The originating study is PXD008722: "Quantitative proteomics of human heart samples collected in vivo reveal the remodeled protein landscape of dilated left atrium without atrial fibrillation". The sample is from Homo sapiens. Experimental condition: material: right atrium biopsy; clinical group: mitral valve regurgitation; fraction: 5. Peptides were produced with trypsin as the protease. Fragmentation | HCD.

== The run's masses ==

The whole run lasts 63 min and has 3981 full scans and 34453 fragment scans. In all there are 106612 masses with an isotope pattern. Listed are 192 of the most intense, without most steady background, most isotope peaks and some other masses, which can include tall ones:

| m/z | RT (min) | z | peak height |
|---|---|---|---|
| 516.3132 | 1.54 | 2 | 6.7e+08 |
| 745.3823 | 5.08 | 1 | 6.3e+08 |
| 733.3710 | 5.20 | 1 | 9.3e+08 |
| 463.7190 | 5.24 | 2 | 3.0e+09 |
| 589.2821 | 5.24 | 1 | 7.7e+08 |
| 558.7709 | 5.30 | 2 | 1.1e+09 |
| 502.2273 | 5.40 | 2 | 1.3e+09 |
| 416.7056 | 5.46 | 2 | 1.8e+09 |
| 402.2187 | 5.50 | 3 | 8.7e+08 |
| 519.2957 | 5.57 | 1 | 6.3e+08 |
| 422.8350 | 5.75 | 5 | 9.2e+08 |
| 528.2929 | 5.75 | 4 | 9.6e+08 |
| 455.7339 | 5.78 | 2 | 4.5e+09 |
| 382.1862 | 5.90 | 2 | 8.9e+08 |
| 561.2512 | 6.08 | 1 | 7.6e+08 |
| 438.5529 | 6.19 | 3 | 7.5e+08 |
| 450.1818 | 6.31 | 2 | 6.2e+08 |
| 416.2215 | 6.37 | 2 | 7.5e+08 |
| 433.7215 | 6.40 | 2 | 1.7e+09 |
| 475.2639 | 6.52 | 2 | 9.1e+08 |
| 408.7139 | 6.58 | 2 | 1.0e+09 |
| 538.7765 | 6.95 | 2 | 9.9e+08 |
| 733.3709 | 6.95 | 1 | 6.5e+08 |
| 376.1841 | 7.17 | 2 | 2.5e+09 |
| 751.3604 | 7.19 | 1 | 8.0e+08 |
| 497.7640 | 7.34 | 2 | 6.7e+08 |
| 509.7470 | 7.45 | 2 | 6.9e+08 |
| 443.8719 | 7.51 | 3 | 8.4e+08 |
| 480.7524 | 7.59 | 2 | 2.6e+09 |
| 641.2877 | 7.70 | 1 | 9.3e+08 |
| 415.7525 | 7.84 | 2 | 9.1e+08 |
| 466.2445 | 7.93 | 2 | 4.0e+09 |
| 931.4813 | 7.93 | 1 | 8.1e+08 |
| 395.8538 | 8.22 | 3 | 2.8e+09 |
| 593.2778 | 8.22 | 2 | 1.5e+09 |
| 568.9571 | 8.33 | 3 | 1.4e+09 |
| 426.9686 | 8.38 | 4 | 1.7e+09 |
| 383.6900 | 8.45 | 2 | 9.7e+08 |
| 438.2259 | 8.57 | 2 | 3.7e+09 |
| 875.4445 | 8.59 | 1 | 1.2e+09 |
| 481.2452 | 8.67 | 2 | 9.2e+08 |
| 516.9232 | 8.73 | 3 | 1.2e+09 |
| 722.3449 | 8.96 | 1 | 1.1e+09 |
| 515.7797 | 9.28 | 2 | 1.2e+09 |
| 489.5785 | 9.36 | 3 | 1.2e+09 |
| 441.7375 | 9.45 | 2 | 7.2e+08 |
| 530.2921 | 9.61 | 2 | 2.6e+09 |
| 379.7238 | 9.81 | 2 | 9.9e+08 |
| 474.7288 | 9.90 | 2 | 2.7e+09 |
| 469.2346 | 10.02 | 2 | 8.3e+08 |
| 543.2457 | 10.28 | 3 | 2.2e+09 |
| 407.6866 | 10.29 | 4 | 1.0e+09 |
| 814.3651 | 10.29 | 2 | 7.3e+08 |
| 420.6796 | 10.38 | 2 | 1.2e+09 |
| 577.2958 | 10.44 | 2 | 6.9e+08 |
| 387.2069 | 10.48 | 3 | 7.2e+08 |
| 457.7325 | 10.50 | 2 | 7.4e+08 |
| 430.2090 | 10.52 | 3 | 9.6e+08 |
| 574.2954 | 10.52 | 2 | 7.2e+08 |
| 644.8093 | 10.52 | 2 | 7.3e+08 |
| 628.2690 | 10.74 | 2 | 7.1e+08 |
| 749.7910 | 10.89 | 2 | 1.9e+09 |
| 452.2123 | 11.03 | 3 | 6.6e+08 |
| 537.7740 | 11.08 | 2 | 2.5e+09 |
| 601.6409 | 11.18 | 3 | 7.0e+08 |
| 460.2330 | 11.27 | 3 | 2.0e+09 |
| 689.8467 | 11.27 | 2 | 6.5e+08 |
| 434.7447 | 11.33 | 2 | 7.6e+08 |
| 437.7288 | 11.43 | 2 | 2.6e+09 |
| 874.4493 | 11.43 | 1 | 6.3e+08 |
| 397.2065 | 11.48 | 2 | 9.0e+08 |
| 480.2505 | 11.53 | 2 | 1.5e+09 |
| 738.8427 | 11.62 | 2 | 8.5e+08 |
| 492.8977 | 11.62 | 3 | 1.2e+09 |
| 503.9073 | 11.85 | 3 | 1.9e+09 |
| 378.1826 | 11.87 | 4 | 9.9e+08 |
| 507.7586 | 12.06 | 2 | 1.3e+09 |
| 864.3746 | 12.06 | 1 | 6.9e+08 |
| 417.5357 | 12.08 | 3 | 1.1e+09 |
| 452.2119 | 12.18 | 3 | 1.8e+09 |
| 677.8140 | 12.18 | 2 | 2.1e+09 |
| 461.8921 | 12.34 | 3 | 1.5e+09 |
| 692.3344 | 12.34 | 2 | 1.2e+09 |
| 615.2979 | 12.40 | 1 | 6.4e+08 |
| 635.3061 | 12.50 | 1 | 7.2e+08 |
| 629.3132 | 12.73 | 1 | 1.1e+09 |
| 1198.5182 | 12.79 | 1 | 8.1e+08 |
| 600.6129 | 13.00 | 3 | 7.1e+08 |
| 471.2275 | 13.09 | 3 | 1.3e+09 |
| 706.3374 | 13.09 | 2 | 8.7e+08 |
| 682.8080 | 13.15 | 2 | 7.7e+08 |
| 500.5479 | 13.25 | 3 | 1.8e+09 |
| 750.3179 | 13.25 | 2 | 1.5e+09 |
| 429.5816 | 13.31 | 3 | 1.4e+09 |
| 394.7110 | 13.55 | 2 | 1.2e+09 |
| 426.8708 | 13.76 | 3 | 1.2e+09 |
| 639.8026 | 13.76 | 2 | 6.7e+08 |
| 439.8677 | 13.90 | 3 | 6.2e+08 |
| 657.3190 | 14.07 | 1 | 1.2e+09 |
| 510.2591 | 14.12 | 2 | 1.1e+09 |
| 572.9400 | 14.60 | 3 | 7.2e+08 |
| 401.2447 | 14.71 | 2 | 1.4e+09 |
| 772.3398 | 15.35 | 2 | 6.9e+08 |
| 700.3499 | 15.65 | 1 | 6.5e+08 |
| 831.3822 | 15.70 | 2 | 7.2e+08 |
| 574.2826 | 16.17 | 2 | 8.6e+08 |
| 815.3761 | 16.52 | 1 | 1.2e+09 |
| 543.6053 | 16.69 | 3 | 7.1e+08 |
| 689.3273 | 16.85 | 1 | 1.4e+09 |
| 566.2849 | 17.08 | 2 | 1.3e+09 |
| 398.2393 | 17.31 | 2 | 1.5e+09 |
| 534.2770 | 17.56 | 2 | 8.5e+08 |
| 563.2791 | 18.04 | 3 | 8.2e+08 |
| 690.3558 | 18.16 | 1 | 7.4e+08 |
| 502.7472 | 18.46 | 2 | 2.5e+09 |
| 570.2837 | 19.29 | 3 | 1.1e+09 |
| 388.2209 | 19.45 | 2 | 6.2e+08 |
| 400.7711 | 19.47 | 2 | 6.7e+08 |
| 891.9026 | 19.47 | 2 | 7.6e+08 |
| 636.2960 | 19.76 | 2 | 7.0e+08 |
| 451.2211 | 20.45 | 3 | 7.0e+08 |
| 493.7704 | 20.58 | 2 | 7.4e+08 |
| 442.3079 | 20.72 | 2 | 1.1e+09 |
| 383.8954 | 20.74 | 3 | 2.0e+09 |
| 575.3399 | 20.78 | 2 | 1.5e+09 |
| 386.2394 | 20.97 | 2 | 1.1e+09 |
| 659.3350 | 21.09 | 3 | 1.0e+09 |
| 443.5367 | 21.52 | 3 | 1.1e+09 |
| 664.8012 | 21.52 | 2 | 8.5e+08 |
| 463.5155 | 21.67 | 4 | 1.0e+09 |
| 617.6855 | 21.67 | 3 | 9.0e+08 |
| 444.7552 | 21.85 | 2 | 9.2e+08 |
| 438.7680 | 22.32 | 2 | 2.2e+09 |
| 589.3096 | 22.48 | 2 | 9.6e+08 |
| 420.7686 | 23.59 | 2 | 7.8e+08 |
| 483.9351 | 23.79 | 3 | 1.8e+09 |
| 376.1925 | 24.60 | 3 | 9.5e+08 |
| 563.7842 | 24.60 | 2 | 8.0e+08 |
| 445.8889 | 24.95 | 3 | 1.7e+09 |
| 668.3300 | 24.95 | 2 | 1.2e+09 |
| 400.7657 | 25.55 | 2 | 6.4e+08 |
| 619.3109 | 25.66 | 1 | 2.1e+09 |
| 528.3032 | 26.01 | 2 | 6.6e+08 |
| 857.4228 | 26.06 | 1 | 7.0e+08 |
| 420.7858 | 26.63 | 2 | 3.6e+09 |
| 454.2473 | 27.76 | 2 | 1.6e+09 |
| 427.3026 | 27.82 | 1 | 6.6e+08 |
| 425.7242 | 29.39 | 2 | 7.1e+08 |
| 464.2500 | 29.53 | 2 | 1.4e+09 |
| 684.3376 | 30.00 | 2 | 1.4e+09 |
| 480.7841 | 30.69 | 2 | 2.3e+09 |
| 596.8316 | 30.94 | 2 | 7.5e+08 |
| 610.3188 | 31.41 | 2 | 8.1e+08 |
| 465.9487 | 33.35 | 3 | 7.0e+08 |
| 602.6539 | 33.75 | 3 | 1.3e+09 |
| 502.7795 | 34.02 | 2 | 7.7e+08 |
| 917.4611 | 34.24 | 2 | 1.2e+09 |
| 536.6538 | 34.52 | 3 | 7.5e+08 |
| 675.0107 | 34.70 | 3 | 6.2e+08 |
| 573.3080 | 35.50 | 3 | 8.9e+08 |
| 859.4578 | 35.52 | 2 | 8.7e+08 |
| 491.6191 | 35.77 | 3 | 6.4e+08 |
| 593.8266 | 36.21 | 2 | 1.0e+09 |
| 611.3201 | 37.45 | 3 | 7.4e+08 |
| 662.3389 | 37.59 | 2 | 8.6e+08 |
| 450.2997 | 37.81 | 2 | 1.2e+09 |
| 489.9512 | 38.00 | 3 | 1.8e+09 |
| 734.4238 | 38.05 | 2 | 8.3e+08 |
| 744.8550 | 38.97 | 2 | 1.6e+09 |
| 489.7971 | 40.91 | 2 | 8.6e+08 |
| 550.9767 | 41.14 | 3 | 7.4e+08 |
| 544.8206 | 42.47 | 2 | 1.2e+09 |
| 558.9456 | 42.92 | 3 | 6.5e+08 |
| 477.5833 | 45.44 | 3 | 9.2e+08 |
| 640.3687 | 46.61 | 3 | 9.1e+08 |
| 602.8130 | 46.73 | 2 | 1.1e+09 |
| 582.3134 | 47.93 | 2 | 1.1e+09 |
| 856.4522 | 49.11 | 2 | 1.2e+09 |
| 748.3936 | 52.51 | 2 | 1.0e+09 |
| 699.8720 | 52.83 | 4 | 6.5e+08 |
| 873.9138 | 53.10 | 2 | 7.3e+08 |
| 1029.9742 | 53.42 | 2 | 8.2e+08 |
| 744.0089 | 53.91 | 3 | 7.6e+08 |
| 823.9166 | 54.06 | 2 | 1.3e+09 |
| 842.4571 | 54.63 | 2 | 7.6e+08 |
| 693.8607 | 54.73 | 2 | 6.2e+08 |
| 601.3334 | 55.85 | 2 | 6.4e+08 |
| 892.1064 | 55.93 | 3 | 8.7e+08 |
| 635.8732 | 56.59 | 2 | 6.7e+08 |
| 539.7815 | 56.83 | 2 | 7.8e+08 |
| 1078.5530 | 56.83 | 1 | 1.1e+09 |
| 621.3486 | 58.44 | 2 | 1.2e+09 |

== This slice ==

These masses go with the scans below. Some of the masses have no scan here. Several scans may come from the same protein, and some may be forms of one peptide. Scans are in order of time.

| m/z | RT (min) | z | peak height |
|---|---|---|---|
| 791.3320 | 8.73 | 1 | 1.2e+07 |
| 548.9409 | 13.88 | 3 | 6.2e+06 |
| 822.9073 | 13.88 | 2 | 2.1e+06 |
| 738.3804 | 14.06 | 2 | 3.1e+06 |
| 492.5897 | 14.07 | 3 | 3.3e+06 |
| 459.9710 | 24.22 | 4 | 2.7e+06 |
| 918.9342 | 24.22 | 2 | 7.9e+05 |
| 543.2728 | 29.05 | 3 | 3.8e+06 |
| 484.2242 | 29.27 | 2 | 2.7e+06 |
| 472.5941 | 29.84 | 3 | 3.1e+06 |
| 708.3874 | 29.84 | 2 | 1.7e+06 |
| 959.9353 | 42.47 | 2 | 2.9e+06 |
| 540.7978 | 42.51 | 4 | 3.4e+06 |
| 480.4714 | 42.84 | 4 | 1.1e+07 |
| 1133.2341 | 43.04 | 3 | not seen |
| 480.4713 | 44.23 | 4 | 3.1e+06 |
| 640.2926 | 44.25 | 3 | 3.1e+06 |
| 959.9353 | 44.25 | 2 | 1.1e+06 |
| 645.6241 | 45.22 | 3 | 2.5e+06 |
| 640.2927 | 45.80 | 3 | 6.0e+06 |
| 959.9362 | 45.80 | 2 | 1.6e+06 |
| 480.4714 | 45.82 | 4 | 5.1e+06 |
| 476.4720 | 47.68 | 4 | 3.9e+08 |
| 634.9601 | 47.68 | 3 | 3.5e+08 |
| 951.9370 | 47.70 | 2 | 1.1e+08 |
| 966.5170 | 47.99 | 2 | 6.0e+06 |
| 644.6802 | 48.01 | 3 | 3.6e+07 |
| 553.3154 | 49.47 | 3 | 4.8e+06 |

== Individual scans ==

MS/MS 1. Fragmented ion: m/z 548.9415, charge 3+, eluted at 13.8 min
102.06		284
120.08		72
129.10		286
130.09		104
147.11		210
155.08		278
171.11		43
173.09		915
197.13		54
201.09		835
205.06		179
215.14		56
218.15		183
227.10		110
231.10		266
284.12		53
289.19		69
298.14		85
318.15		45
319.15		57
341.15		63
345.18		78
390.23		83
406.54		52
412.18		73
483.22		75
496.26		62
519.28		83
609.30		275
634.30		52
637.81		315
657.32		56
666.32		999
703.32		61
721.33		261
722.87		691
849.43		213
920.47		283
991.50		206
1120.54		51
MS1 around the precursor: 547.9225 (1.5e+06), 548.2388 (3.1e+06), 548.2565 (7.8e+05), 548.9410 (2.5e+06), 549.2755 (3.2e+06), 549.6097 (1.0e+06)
Peak annotations:
147.11 → y1+ +K
218.15 → y2+ +A
289.19 → y3+ +A
390.23 → y4+ +T
519.28 → y5+ +E
634.30 → y6+ +D
721.33 → y7+ +S
849.43 → y8+ +K
920.47 → y9+ +A
991.50 → y10+ +A
496.26 → y10++
1120.54 → y11+ +E
609.30 → y12++ +P
637.81 → y13++ +G
666.32 → y14++ +G
722.87 → y15++ +L
201.09 → b2+ +AQ(deam)
129.10 → y1-H2O+
130.09 → y1-NH3+
703.32 → y7-H2O+
657.32 → y14-H2O++
173.09 → a2+
155.08 → GP internal
171.11 → LG internal
227.10 → PE internal
231.10 → ET internal
284.12 → GPE internal
298.14 → PEA internal
341.15 → GGPE internal
102.06 → imm E
Top candidate: AQ(deam)LGGPEAAKSDETAAK (prob. 0.98)
From: Heat shock protein beta-1 (HSPB1, P04792)

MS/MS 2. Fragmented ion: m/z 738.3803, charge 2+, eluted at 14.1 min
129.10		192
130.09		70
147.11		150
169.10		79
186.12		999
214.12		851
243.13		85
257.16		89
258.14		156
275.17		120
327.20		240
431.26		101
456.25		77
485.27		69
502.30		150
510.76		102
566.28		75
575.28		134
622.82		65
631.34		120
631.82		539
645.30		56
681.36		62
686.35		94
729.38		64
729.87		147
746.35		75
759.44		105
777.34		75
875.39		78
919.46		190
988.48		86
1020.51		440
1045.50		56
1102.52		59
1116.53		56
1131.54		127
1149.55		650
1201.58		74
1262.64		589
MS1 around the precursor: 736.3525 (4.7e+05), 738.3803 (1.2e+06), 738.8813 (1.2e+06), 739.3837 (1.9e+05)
Peak annotations:
147.11 → y1+ +K
275.17 → y2+ +Q
431.26 → y4+ +GV
502.30 → y5+ +A
631.34 → y6+ +E
759.44 → y7+ +K
919.46 → y8+ +C(cam)
1020.51 → y9+ +T
510.76 → y9++
1149.55 → y10+ +E
575.28 → y10++
1262.64 → y11+ +I
631.82 → y11++
681.36 → y12++ +V
214.12 → b2+ +NV
327.20 → b3+ +I
456.25 → b4+ +E
1045.50 → b9+
1102.52 → b10+ +G
1201.58 → b11+ +V
129.10 → y1-H2O+
130.09 → y1-NH3+
257.16 → y2-H2O+
258.14 → y2-NH3+
485.27 → y5-NH3+
1131.54 → y10-H2O+
566.28 → y10-H2O++
622.82 → y11-H2O++
186.12 → a2+
729.38 → precursor-H2O++
729.87 → precursor-NH3++
243.13 → IE internal
Top candidate: NVIETC(cam)KEAGVQK (prob. 0.99)
From: Sterol-4-alpha-carboxylate 3-dehydrogenase, decarboxylating (NSDHL, Q15738)

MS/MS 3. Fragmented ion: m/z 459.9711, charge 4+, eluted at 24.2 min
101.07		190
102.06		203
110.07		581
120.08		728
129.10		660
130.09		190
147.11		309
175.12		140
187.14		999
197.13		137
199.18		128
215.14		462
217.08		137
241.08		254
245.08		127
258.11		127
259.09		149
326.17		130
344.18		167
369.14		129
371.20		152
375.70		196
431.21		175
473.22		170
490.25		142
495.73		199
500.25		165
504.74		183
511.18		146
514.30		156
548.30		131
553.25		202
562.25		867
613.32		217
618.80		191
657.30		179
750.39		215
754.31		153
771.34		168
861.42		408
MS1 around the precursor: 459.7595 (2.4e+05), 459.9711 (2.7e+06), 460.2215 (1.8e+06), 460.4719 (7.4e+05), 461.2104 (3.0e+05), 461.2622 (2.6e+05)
Peak annotations:
147.11 → y1+ +K
371.20 → y3+ +SH
500.25 → y4+ +E
613.32 → y5+ +L
750.39 → y6+ +H
375.70 → y6++
504.74 → y8++ +EE
562.25 → y9++ +D
618.80 → y10++ +L
215.14 → b2+ +TI
344.18 → b3+ +E
473.22 → b4+ +E
129.10 → y1-H2O+
130.09 → y1-NH3+
861.42 → y7-H2O+
431.21 → y7-H2O++
495.73 → y8-H2O++
553.25 → y9-H2O++
197.13 → b2-H2O+
326.17 → b3-H2O+
187.14 → a2+
217.08 → ES internal
241.08 → EE-H2O internal
245.08 → DE internal
258.11 → EQ internal
259.09 → EE internal
511.18 → DEEH internal
101.07 → imm Q
102.06 → imm E
110.07 → imm H
Top candidate: TIEEQLDEEHLESHK (prob. 0.99)
From: PALM2-AKAP2 fusion protein (PALM2AKAP2, Q9Y2D5)

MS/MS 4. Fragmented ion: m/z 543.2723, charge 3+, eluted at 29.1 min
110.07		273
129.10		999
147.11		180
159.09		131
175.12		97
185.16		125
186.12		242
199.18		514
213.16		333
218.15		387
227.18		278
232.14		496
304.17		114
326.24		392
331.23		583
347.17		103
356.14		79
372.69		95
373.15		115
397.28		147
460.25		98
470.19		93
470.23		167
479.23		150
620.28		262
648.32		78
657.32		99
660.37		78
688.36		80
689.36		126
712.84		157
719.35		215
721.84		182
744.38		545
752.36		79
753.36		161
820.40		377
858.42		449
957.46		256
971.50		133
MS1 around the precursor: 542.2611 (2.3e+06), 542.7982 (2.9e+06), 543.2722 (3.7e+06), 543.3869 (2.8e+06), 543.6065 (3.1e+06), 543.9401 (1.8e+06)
Peak annotations:
175.12 → y1+ +R
232.14 → y2+ +G
347.17 → y3+ +N(deam)
460.25 → y4+ +I
620.28 → y5+ +C(cam)
719.35 → y6+ +V
820.40 → y7+ +T
957.46 → y8+ +H
479.23 → y8++
657.32 → y11++ +GWI
721.84 → y12++ +E
186.12 → b2+ +GK
470.23 → y8-H2O++
648.32 → y11-H2O++
712.84 → y12-H2O++
373.15 → EGW internal
110.07 → imm H
159.09 → imm W
Top candidate: GKEGWIHTVC(cam)IN(deam)GR (prob. 0.99)
From: Complement factor H (CFH, P08603)

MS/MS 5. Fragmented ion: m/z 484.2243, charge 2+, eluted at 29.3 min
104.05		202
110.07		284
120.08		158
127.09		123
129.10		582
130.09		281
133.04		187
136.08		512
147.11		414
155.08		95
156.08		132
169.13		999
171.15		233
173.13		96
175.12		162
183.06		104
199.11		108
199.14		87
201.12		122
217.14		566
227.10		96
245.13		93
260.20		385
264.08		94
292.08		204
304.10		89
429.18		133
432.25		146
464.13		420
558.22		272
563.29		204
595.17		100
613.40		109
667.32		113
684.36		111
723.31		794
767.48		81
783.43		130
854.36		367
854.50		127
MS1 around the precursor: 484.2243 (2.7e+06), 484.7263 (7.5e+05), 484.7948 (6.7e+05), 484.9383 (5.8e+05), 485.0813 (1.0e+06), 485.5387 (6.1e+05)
Peak annotations:
147.11 → y1+ +K
260.20 → y2+ +I
432.25 → y4+ +GD
563.29 → y5+ +M
723.31 → y6+ +C(cam)
854.36 → y7+ +M
245.13 → b2+ +LM
129.10 → y1-H2O+
130.09 → y1-NH3+
217.14 → a2+
304.10 → MGD internal
464.13 → C(cam)MGD internal
104.05 → imm M
133.04 → imm C(cam)
Top candidate: LMC(cam)MGDIK (prob. 0.99)
From: E3 ubiquitin-protein ligase HECTD1 (HECTD1, Q9ULT8)

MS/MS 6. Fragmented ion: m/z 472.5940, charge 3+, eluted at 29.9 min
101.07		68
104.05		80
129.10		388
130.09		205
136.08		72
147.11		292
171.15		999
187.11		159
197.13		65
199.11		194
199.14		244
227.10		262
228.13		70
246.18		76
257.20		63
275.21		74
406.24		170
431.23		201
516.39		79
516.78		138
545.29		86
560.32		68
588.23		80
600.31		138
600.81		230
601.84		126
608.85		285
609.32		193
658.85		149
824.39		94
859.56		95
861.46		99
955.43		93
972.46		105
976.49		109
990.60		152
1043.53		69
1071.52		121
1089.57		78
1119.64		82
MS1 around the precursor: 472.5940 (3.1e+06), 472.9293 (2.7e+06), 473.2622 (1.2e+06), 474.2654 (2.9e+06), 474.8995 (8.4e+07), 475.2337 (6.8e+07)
Peak annotations:
147.11 → y1+ +K
246.18 → y2+ +V
861.46 → y7+
431.23 → y7++
976.49 → y8+ +D
1089.57 → y9+ +L
545.29 → y9++
609.32 → y10++ +Q
658.85 → y11++ +V
199.14 → b2+ +VV
129.10 → y1-H2O+
130.09 → y1-NH3+
600.31 → y10-H2O++
600.81 → y10-NH3++
171.15 → a2+
228.13 → VQ internal
101.07 → imm Q
104.05 → imm M
Top candidate: VVQLDVRDNMVK (prob. 0.99)
From: Apoptosis-inducing factor 1, mitochondrial (AIFM1, O95831)
Another precursor seems to contribute: VVPEMTEILKKK, charge 3, m/z 472.28; its peaks: y2+ 275.21, y4+ 516.39, y7+ 859.56, y8+ 990.60, y9+ 1119.64

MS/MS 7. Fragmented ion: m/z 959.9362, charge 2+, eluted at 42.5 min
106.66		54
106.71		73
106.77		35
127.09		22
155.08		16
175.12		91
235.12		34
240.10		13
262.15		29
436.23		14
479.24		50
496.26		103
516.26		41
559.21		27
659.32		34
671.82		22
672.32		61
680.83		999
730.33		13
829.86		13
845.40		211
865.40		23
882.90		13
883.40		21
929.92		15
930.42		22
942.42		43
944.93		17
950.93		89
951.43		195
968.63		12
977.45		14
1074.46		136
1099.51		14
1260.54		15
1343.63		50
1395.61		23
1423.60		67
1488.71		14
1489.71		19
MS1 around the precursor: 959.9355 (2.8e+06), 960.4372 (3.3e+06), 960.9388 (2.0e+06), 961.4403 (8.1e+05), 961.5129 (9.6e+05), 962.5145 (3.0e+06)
Peak annotations:
175.12 → y1+ +R
262.15 → y2+ +S
496.26 → y4+ +PH
659.32 → y5+ +Y
845.40 → y6+ +W
680.83 → y10++
882.90 → y13++ +SW(ox)D
155.08 → b2+ +GP
559.21 → b5+ +SW(ox)D
1074.46 → b9+
1260.54 → b10+ +W
1423.60 → b11+ +Y
479.24 → y4-NH3+
1099.51 → y8-NH3+
1343.63 → y10-NH3+
671.82 → y10-H2O++
672.32 → y10-NH3++
942.42 → b8-NH3+
127.09 → a2+
1395.61 → a11+
950.93 → precursor-H2O++
951.43 → precursor-NH3++
235.12 → PH internal
516.26 → DPFR internal
865.40 → PFRDWY internal
883.40 → y13++ 13C
Top candidate: GPSW(ox)DPFRDWYPHSR (prob. 0.70)
From: Heat shock protein beta-1 (HSPB1, P04792), if the peptide is right

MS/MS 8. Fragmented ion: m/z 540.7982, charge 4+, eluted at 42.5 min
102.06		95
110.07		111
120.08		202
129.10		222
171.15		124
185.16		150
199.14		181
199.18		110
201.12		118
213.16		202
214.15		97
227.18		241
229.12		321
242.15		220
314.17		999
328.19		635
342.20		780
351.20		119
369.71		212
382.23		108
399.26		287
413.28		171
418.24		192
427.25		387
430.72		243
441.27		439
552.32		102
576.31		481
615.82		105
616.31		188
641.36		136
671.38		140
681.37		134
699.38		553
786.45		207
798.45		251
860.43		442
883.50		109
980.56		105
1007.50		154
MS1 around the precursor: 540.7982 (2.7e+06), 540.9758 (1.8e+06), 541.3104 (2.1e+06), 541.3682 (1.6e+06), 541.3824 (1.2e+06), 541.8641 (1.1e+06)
Peak annotations:
860.43 → y8+
430.72 → y8++
1007.50 → y9+ +F
681.37 → y12++ +IQL
699.38 → b7+
798.45 → b8+ +V
129.10 → y1-H2O+
615.82 → y11-H2O++
616.31 → y11-NH3++
552.32 → b6-H2O+
671.38 → a7+
242.15 → ALG internal
342.20 → EVI internal
102.06 → imm E
120.08 → imm F
Top candidate: ARALGTEVIQLFPEKGNMGK as its M+1 isotope (prob. 0.60)
From: Apoptosis-inducing factor 1, mitochondrial (AIFM1, O95831), if the peptide is right

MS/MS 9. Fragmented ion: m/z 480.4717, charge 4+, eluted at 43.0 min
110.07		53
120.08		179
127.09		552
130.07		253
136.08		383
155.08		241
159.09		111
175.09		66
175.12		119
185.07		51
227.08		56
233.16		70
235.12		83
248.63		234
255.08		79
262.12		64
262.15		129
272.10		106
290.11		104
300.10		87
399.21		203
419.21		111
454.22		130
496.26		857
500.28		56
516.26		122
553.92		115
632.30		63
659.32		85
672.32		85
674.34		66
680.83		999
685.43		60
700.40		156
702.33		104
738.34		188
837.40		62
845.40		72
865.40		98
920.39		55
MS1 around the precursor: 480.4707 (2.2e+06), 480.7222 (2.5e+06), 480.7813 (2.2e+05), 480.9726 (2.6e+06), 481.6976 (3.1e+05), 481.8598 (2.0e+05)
Peak annotations:
175.12 → y1+ +R
262.15 → y2+ +S
399.21 → y3+ +H
496.26 → y4+ +P
248.63 → y4++
659.32 → y5+ +Y
845.40 → y6+ +W
632.30 → y9++ +FRD
680.83 → y10++ +P
454.22 → y10+++
738.34 → y11++ +D
155.08 → b2+ +GP
672.32 → y10-NH3++
127.09 → a2+
235.12 → PH internal
262.12 → SW(ox)-CO internal
272.10 → SW(ox)-H2O internal
290.11 → SW(ox) internal
419.21 → FRD internal
516.26 → DPFR internal
702.33 → PFRDW internal
865.40 → PFRDWY internal
110.07 → imm H
120.08 → imm F
136.08 → imm Y
159.09 → imm W
Top candidate: GPSW(ox)DPFRDWYPHSR (prob. 0.70)
From: Heat shock protein beta-1 (HSPB1, P04792), if the peptide is right

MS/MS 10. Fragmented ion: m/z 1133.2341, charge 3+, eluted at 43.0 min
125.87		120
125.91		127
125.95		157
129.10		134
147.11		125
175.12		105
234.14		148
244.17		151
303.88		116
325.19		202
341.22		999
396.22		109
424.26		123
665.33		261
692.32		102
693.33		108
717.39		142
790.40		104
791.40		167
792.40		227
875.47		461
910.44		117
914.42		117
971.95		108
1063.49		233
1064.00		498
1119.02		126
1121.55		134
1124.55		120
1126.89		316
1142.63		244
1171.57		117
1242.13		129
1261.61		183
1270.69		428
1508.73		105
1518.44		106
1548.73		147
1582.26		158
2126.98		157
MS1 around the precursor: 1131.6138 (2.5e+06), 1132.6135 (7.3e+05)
Peak annotations:
147.11 → y1+ +K
234.14 → y2+ +S
914.42 → y8+
1171.57 → y10+ +TR
971.95 → y17++
2126.98 → y19+ +PS
1064.00 → y19++
1261.61 → y23++
665.33 → b6+
875.47 → b8+ +PL
1142.63 → b11+ +PAV
1270.69 → b12+ +Q
1508.73 → b28++
1582.26 → b29++ +F
129.10 → y1-H2O+
1119.02 → y20-H2O++
1126.89 → precursor-H2O+++
325.19 → VQP internal
396.22 → PAVQ internal
Top candidate: ERGPPQPLPAVQPSGPIN(deam)MEETRPEGSYFSK as its M+1 isotope (prob. 0.85)
From: PALM2-AKAP2 fusion protein (PALM2AKAP2, Q9Y2D5)

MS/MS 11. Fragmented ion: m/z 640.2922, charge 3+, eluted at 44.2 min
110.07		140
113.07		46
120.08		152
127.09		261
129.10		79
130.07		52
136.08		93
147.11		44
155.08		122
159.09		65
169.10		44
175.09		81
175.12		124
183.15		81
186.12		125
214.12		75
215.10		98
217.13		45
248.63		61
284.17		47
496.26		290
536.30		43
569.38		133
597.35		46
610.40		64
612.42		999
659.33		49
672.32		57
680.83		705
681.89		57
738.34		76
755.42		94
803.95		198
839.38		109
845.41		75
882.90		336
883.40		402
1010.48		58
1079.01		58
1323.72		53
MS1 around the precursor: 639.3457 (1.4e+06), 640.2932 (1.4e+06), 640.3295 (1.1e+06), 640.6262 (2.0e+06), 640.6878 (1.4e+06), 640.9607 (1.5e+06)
Peak annotations:
175.12 → y1+ +R
496.26 → y4+ +PHS
248.63 → y4++
659.33 → y5+ +Y
845.41 → y6+ +W
680.83 → y10++
738.34 → y11++ +D
839.38 → y12++ +W(ox)
882.90 → y13++ +S
155.08 → b2+ +GP
672.32 → y10-NH3++
127.09 → a2+
214.12 → a3+
110.07 → imm H
120.08 → imm F
136.08 → imm Y
159.09 → imm W
883.40 → y13++ 13C
Top candidate: GPSW(ox)DPFRDWYPHSR (prob. 0.90)
From: Heat shock protein beta-1 (HSPB1, P04792)

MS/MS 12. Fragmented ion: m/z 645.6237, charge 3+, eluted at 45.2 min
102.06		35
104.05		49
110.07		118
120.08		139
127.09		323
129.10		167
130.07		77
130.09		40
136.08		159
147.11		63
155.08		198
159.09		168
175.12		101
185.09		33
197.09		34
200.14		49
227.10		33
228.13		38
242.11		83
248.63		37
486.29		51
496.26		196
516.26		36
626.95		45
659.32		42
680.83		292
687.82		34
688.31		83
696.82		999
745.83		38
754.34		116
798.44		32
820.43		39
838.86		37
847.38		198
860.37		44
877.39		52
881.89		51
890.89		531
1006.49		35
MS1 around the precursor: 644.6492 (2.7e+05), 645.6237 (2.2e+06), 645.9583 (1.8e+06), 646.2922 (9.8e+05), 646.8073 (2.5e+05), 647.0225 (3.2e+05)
Against scan 11, this peptide measures about 15.99 Da heavier. Shared peaks include that scan's b2+, y1+, y4+, y4++ and y5+. Shifted by that mass, divided by the ion's charge: scan 11's y12++ to 847.38, y13++ to 890.89.
Peak annotations:
175.12 → y1+ +R
496.26 → y4+ +PHS
248.63 → y4++
659.32 → y5+ +Y
877.39 → y6+ +W(diox)
696.82 → y10++
754.34 → y11++ +D
847.38 → y12++ +W
890.89 → y13++ +S
155.08 → b2+ +GP
242.11 → b3+ +S
860.37 → y6-NH3+
687.82 → y10-H2O++
688.31 → y10-NH3++
745.83 → y11-NH3++
838.86 → y12-NH3++
881.89 → y13-H2O++
127.09 → a2+
185.09 → PS internal
516.26 → DPFR internal
110.07 → imm H
120.08 → imm F
136.08 → imm Y
159.09 → imm W
Top candidate: GPSWDPFRDW(diox)YPHSR (prob. 0.90)
From: Heat shock protein beta-1 (HSPB1, P04792)

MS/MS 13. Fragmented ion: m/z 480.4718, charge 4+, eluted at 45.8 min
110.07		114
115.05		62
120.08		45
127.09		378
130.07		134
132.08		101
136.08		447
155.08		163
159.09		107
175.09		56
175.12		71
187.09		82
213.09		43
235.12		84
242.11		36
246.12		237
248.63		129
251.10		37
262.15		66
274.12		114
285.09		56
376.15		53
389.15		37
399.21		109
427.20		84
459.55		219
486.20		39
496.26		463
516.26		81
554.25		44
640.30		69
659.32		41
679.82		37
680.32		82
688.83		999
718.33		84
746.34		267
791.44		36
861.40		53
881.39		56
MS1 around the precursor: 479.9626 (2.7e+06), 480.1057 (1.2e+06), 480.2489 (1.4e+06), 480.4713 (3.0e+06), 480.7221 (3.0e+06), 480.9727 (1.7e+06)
The same neutral mass as scan 11, at another charge, but 2 min later. A modification may sit on another residue here, which would move the fragments between the two sites. Recurring here: that scan's b2+, y1+, y4+, y4++ and y5+.
Peak annotations:
175.12 → y1+ +R
262.15 → y2+ +S
399.21 → y3+ +H
496.26 → y4+ +P
248.63 → y4++
659.32 → y5+ +Y
861.40 → y6+ +W(ox)
640.30 → y9++ +FRD
427.20 → y9+++
688.83 → y10++ +P
459.55 → y10+++
746.34 → y11++ +D
155.08 → b2+ +GP
242.11 → b3+ +S
679.82 → y10-H2O++
680.32 → y10-NH3++
127.09 → a2+
213.09 → DP internal
235.12 → PH internal
246.12 → SW-CO internal
274.12 → SW internal
389.15 → SWD internal
486.20 → PSWD internal
516.26 → DPFR internal
718.33 → PFRDW(ox) internal
110.07 → imm H
120.08 → imm F
136.08 → imm Y
159.09 → imm W
Top candidate: GPSWDPFRDW(ox)YPHSR (prob. 0.90)
From: Heat shock protein beta-1 (HSPB1, P04792)

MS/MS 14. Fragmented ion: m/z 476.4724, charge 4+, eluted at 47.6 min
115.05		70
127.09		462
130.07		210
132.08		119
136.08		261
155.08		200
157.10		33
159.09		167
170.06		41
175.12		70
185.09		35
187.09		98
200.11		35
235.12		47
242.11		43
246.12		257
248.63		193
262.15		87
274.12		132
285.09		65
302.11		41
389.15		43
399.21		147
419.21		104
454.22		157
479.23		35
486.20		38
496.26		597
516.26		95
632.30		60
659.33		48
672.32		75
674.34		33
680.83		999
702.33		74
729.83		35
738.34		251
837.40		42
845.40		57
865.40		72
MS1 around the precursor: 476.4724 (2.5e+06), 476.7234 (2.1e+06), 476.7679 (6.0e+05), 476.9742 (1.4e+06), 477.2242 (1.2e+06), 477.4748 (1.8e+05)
Against scan 11, this peptide measures about 15.99 Da lighter. Recurring here: scan 11's b2+, y1+, y4+, y4++, y5+, y6+, y10++ and y11++.
Peak annotations:
175.12 → y1+ +R
262.15 → y2+ +S
399.21 → y3+ +H
200.11 → y3++
496.26 → y4+ +P
248.63 → y4++
659.33 → y5+ +Y
845.40 → y6+ +W
632.30 → y9++ +FRD
680.83 → y10++ +P
454.22 → y10+++
738.34 → y11++ +D
155.08 → b2+ +GP
242.11 → b3+ +S
479.23 → y4-NH3+
672.32 → y10-NH3++
729.83 → y11-NH3++
127.09 → a2+
157.10 → PS-CO internal
185.09 → PS internal
235.12 → PH internal
246.12 → SW-CO internal
274.12 → SW internal
302.11 → WD internal
389.15 → SWD internal
419.21 → FRD internal
486.20 → PSWD internal
516.26 → DPFR internal
702.33 → PFRDW internal
865.40 → PFRDWY internal
136.08 → imm Y
159.09 → imm W
Top candidate: GPSWDPFRDWYPHSR (prob. 0.99)
From: Heat shock protein beta-1 (HSPB1, P04792)

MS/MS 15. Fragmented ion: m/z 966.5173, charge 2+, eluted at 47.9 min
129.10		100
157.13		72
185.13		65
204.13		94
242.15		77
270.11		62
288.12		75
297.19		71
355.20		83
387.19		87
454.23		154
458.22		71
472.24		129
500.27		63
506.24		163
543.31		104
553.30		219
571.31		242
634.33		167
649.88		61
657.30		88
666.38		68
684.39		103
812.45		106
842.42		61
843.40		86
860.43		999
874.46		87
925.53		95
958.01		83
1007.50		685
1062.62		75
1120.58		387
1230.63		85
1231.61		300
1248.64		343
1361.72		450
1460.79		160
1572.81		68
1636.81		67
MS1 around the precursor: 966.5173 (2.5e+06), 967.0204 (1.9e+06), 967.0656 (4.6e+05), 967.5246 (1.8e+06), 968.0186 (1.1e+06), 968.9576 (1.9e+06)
Peak annotations:
204.13 → y2+ +GK
506.24 → y5+ +GNM
634.33 → y6+ +K
860.43 → y8+ +PE
1007.50 → y9+ +F
1120.58 → y10+ +L
1248.64 → y11+ +Q
1361.72 → y12+ +I
1460.79 → y13+ +V
874.46 → y16++ +GTE
185.13 → b2+ +AL
242.15 → b3+ +G
472.24 → b5+ +TE
571.31 → b6+ +V
684.39 → b7+ +I
812.45 → b8+ +Q
925.53 → b9+ +L
129.10 → y1-H2O+
842.42 → y8-H2O+
843.40 → y8-NH3+
1230.63 → y11-H2O+
1231.61 → y11-NH3+
1572.81 → y14-NH3+
454.23 → b5-H2O+
553.30 → b6-H2O+
666.38 → b7-H2O+
157.13 → a2+
543.31 → a6+
958.01 → precursor-NH3++
270.11 → GTE-H2O internal
288.12 → GTE internal
355.20 → PEK internal
387.19 → GTEV internal
657.30 → PEKGNM internal
Top candidate: ALGTEVIQLFPEKGNMGK (prob. 0.99)
From: Apoptosis-inducing factor 1, mitochondrial (AIFM1, O95831)

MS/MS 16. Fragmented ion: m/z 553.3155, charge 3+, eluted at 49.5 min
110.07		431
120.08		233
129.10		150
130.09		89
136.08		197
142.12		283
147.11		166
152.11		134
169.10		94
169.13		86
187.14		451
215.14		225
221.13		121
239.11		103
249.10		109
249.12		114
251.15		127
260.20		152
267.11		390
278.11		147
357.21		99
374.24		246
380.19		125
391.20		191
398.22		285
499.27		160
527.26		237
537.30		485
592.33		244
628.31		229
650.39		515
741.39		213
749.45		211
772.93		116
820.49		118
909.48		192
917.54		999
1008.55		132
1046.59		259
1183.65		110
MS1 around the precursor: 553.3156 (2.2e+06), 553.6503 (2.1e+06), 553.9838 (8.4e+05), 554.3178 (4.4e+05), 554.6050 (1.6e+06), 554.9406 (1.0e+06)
Peak annotations: no assignments
Top candidate: unassigned

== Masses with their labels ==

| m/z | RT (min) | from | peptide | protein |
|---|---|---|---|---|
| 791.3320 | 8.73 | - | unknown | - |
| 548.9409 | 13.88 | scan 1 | AQ(deam)LGGPEAAKSDETAAK | HSPB1 |
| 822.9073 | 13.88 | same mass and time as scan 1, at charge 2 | AQ(deam)LGGPEAAKSDETAAK | HSPB1 |
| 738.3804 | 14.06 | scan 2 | NVIETC(cam)KEAGVQK | NSDHL |
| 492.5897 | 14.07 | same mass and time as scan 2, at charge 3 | NVIETC(cam)KEAGVQK | NSDHL |
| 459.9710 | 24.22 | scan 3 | TIEEQLDEEHLESHK | PALM2AKAP2 |
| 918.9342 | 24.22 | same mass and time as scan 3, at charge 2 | TIEEQLDEEHLESHK | PALM2AKAP2 |
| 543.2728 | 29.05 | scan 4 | GKEGWIHTVC(cam)IN(deam)GR | CFH |
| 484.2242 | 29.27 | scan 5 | LMC(cam)MGDIK | HECTD1 |
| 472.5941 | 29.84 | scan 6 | VVQLDVRDNMVK | AIFM1 |
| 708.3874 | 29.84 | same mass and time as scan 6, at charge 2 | VVQLDVRDNMVK | AIFM1 |
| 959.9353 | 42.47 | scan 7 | GPSW(ox)DPFRDWYPHSR (uncertain) | HSPB1, if the peptide is right |
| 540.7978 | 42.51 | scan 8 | ARALGTEVIQLFPEKGNMGK as its M+1 isotope (uncertain) | AIFM1, if the peptide is right |
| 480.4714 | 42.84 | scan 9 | GPSW(ox)DPFRDWYPHSR (uncertain) | HSPB1, if the peptide is right |
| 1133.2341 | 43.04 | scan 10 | ERGPPQPLPAVQPSGPIN(deam)MEETRPEGSYFSK as its M+1 isotope | PALM2AKAP2 |
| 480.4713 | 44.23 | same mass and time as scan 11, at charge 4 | GPSW(ox)DPFRDWYPHSR | HSPB1 |
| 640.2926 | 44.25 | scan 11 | GPSW(ox)DPFRDWYPHSR | HSPB1 |
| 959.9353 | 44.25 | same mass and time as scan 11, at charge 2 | GPSW(ox)DPFRDWYPHSR | HSPB1 |
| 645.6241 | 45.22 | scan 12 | GPSWDPFRDW(diox)YPHSR | HSPB1 |
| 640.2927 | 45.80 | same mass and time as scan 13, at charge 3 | GPSWDPFRDW(ox)YPHSR | HSPB1 |
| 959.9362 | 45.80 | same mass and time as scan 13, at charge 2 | GPSWDPFRDW(ox)YPHSR | HSPB1 |
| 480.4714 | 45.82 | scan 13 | GPSWDPFRDW(ox)YPHSR | HSPB1 |
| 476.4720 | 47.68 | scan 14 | GPSWDPFRDWYPHSR | HSPB1 |
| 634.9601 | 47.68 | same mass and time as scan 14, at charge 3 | GPSWDPFRDWYPHSR | HSPB1 |
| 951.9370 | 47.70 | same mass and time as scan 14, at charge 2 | GPSWDPFRDWYPHSR | HSPB1 |
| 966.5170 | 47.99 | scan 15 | ALGTEVIQLFPEKGNMGK | AIFM1 |
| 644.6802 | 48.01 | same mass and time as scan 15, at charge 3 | ALGTEVIQLFPEKGNMGK | AIFM1 |
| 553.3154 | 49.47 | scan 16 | unknown | - |

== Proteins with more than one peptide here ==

- Scans 1, 11, 12, 13 and 14: 2 peptides of Heat shock protein beta-1 (HSPB1, P04792). These scans cover residues 13-27 and 189-205 of its 205 residues. Scans 7 and 9 may belong here too.
- Scans 3 and 10: 2 peptides of PALM2-AKAP2 fusion protein (PALM2AKAP2, Q9Y2D5). These scans cover residues 480-494 and 884-914 of its 1103 residues.
- Scans 6 and 15: 2 peptides of Apoptosis-inducing factor 1, mitochondrial (AIFM1, O95831). These scans cover residues 233-244 and 325-342 of its 613 residues. Scan 8 may belong here too.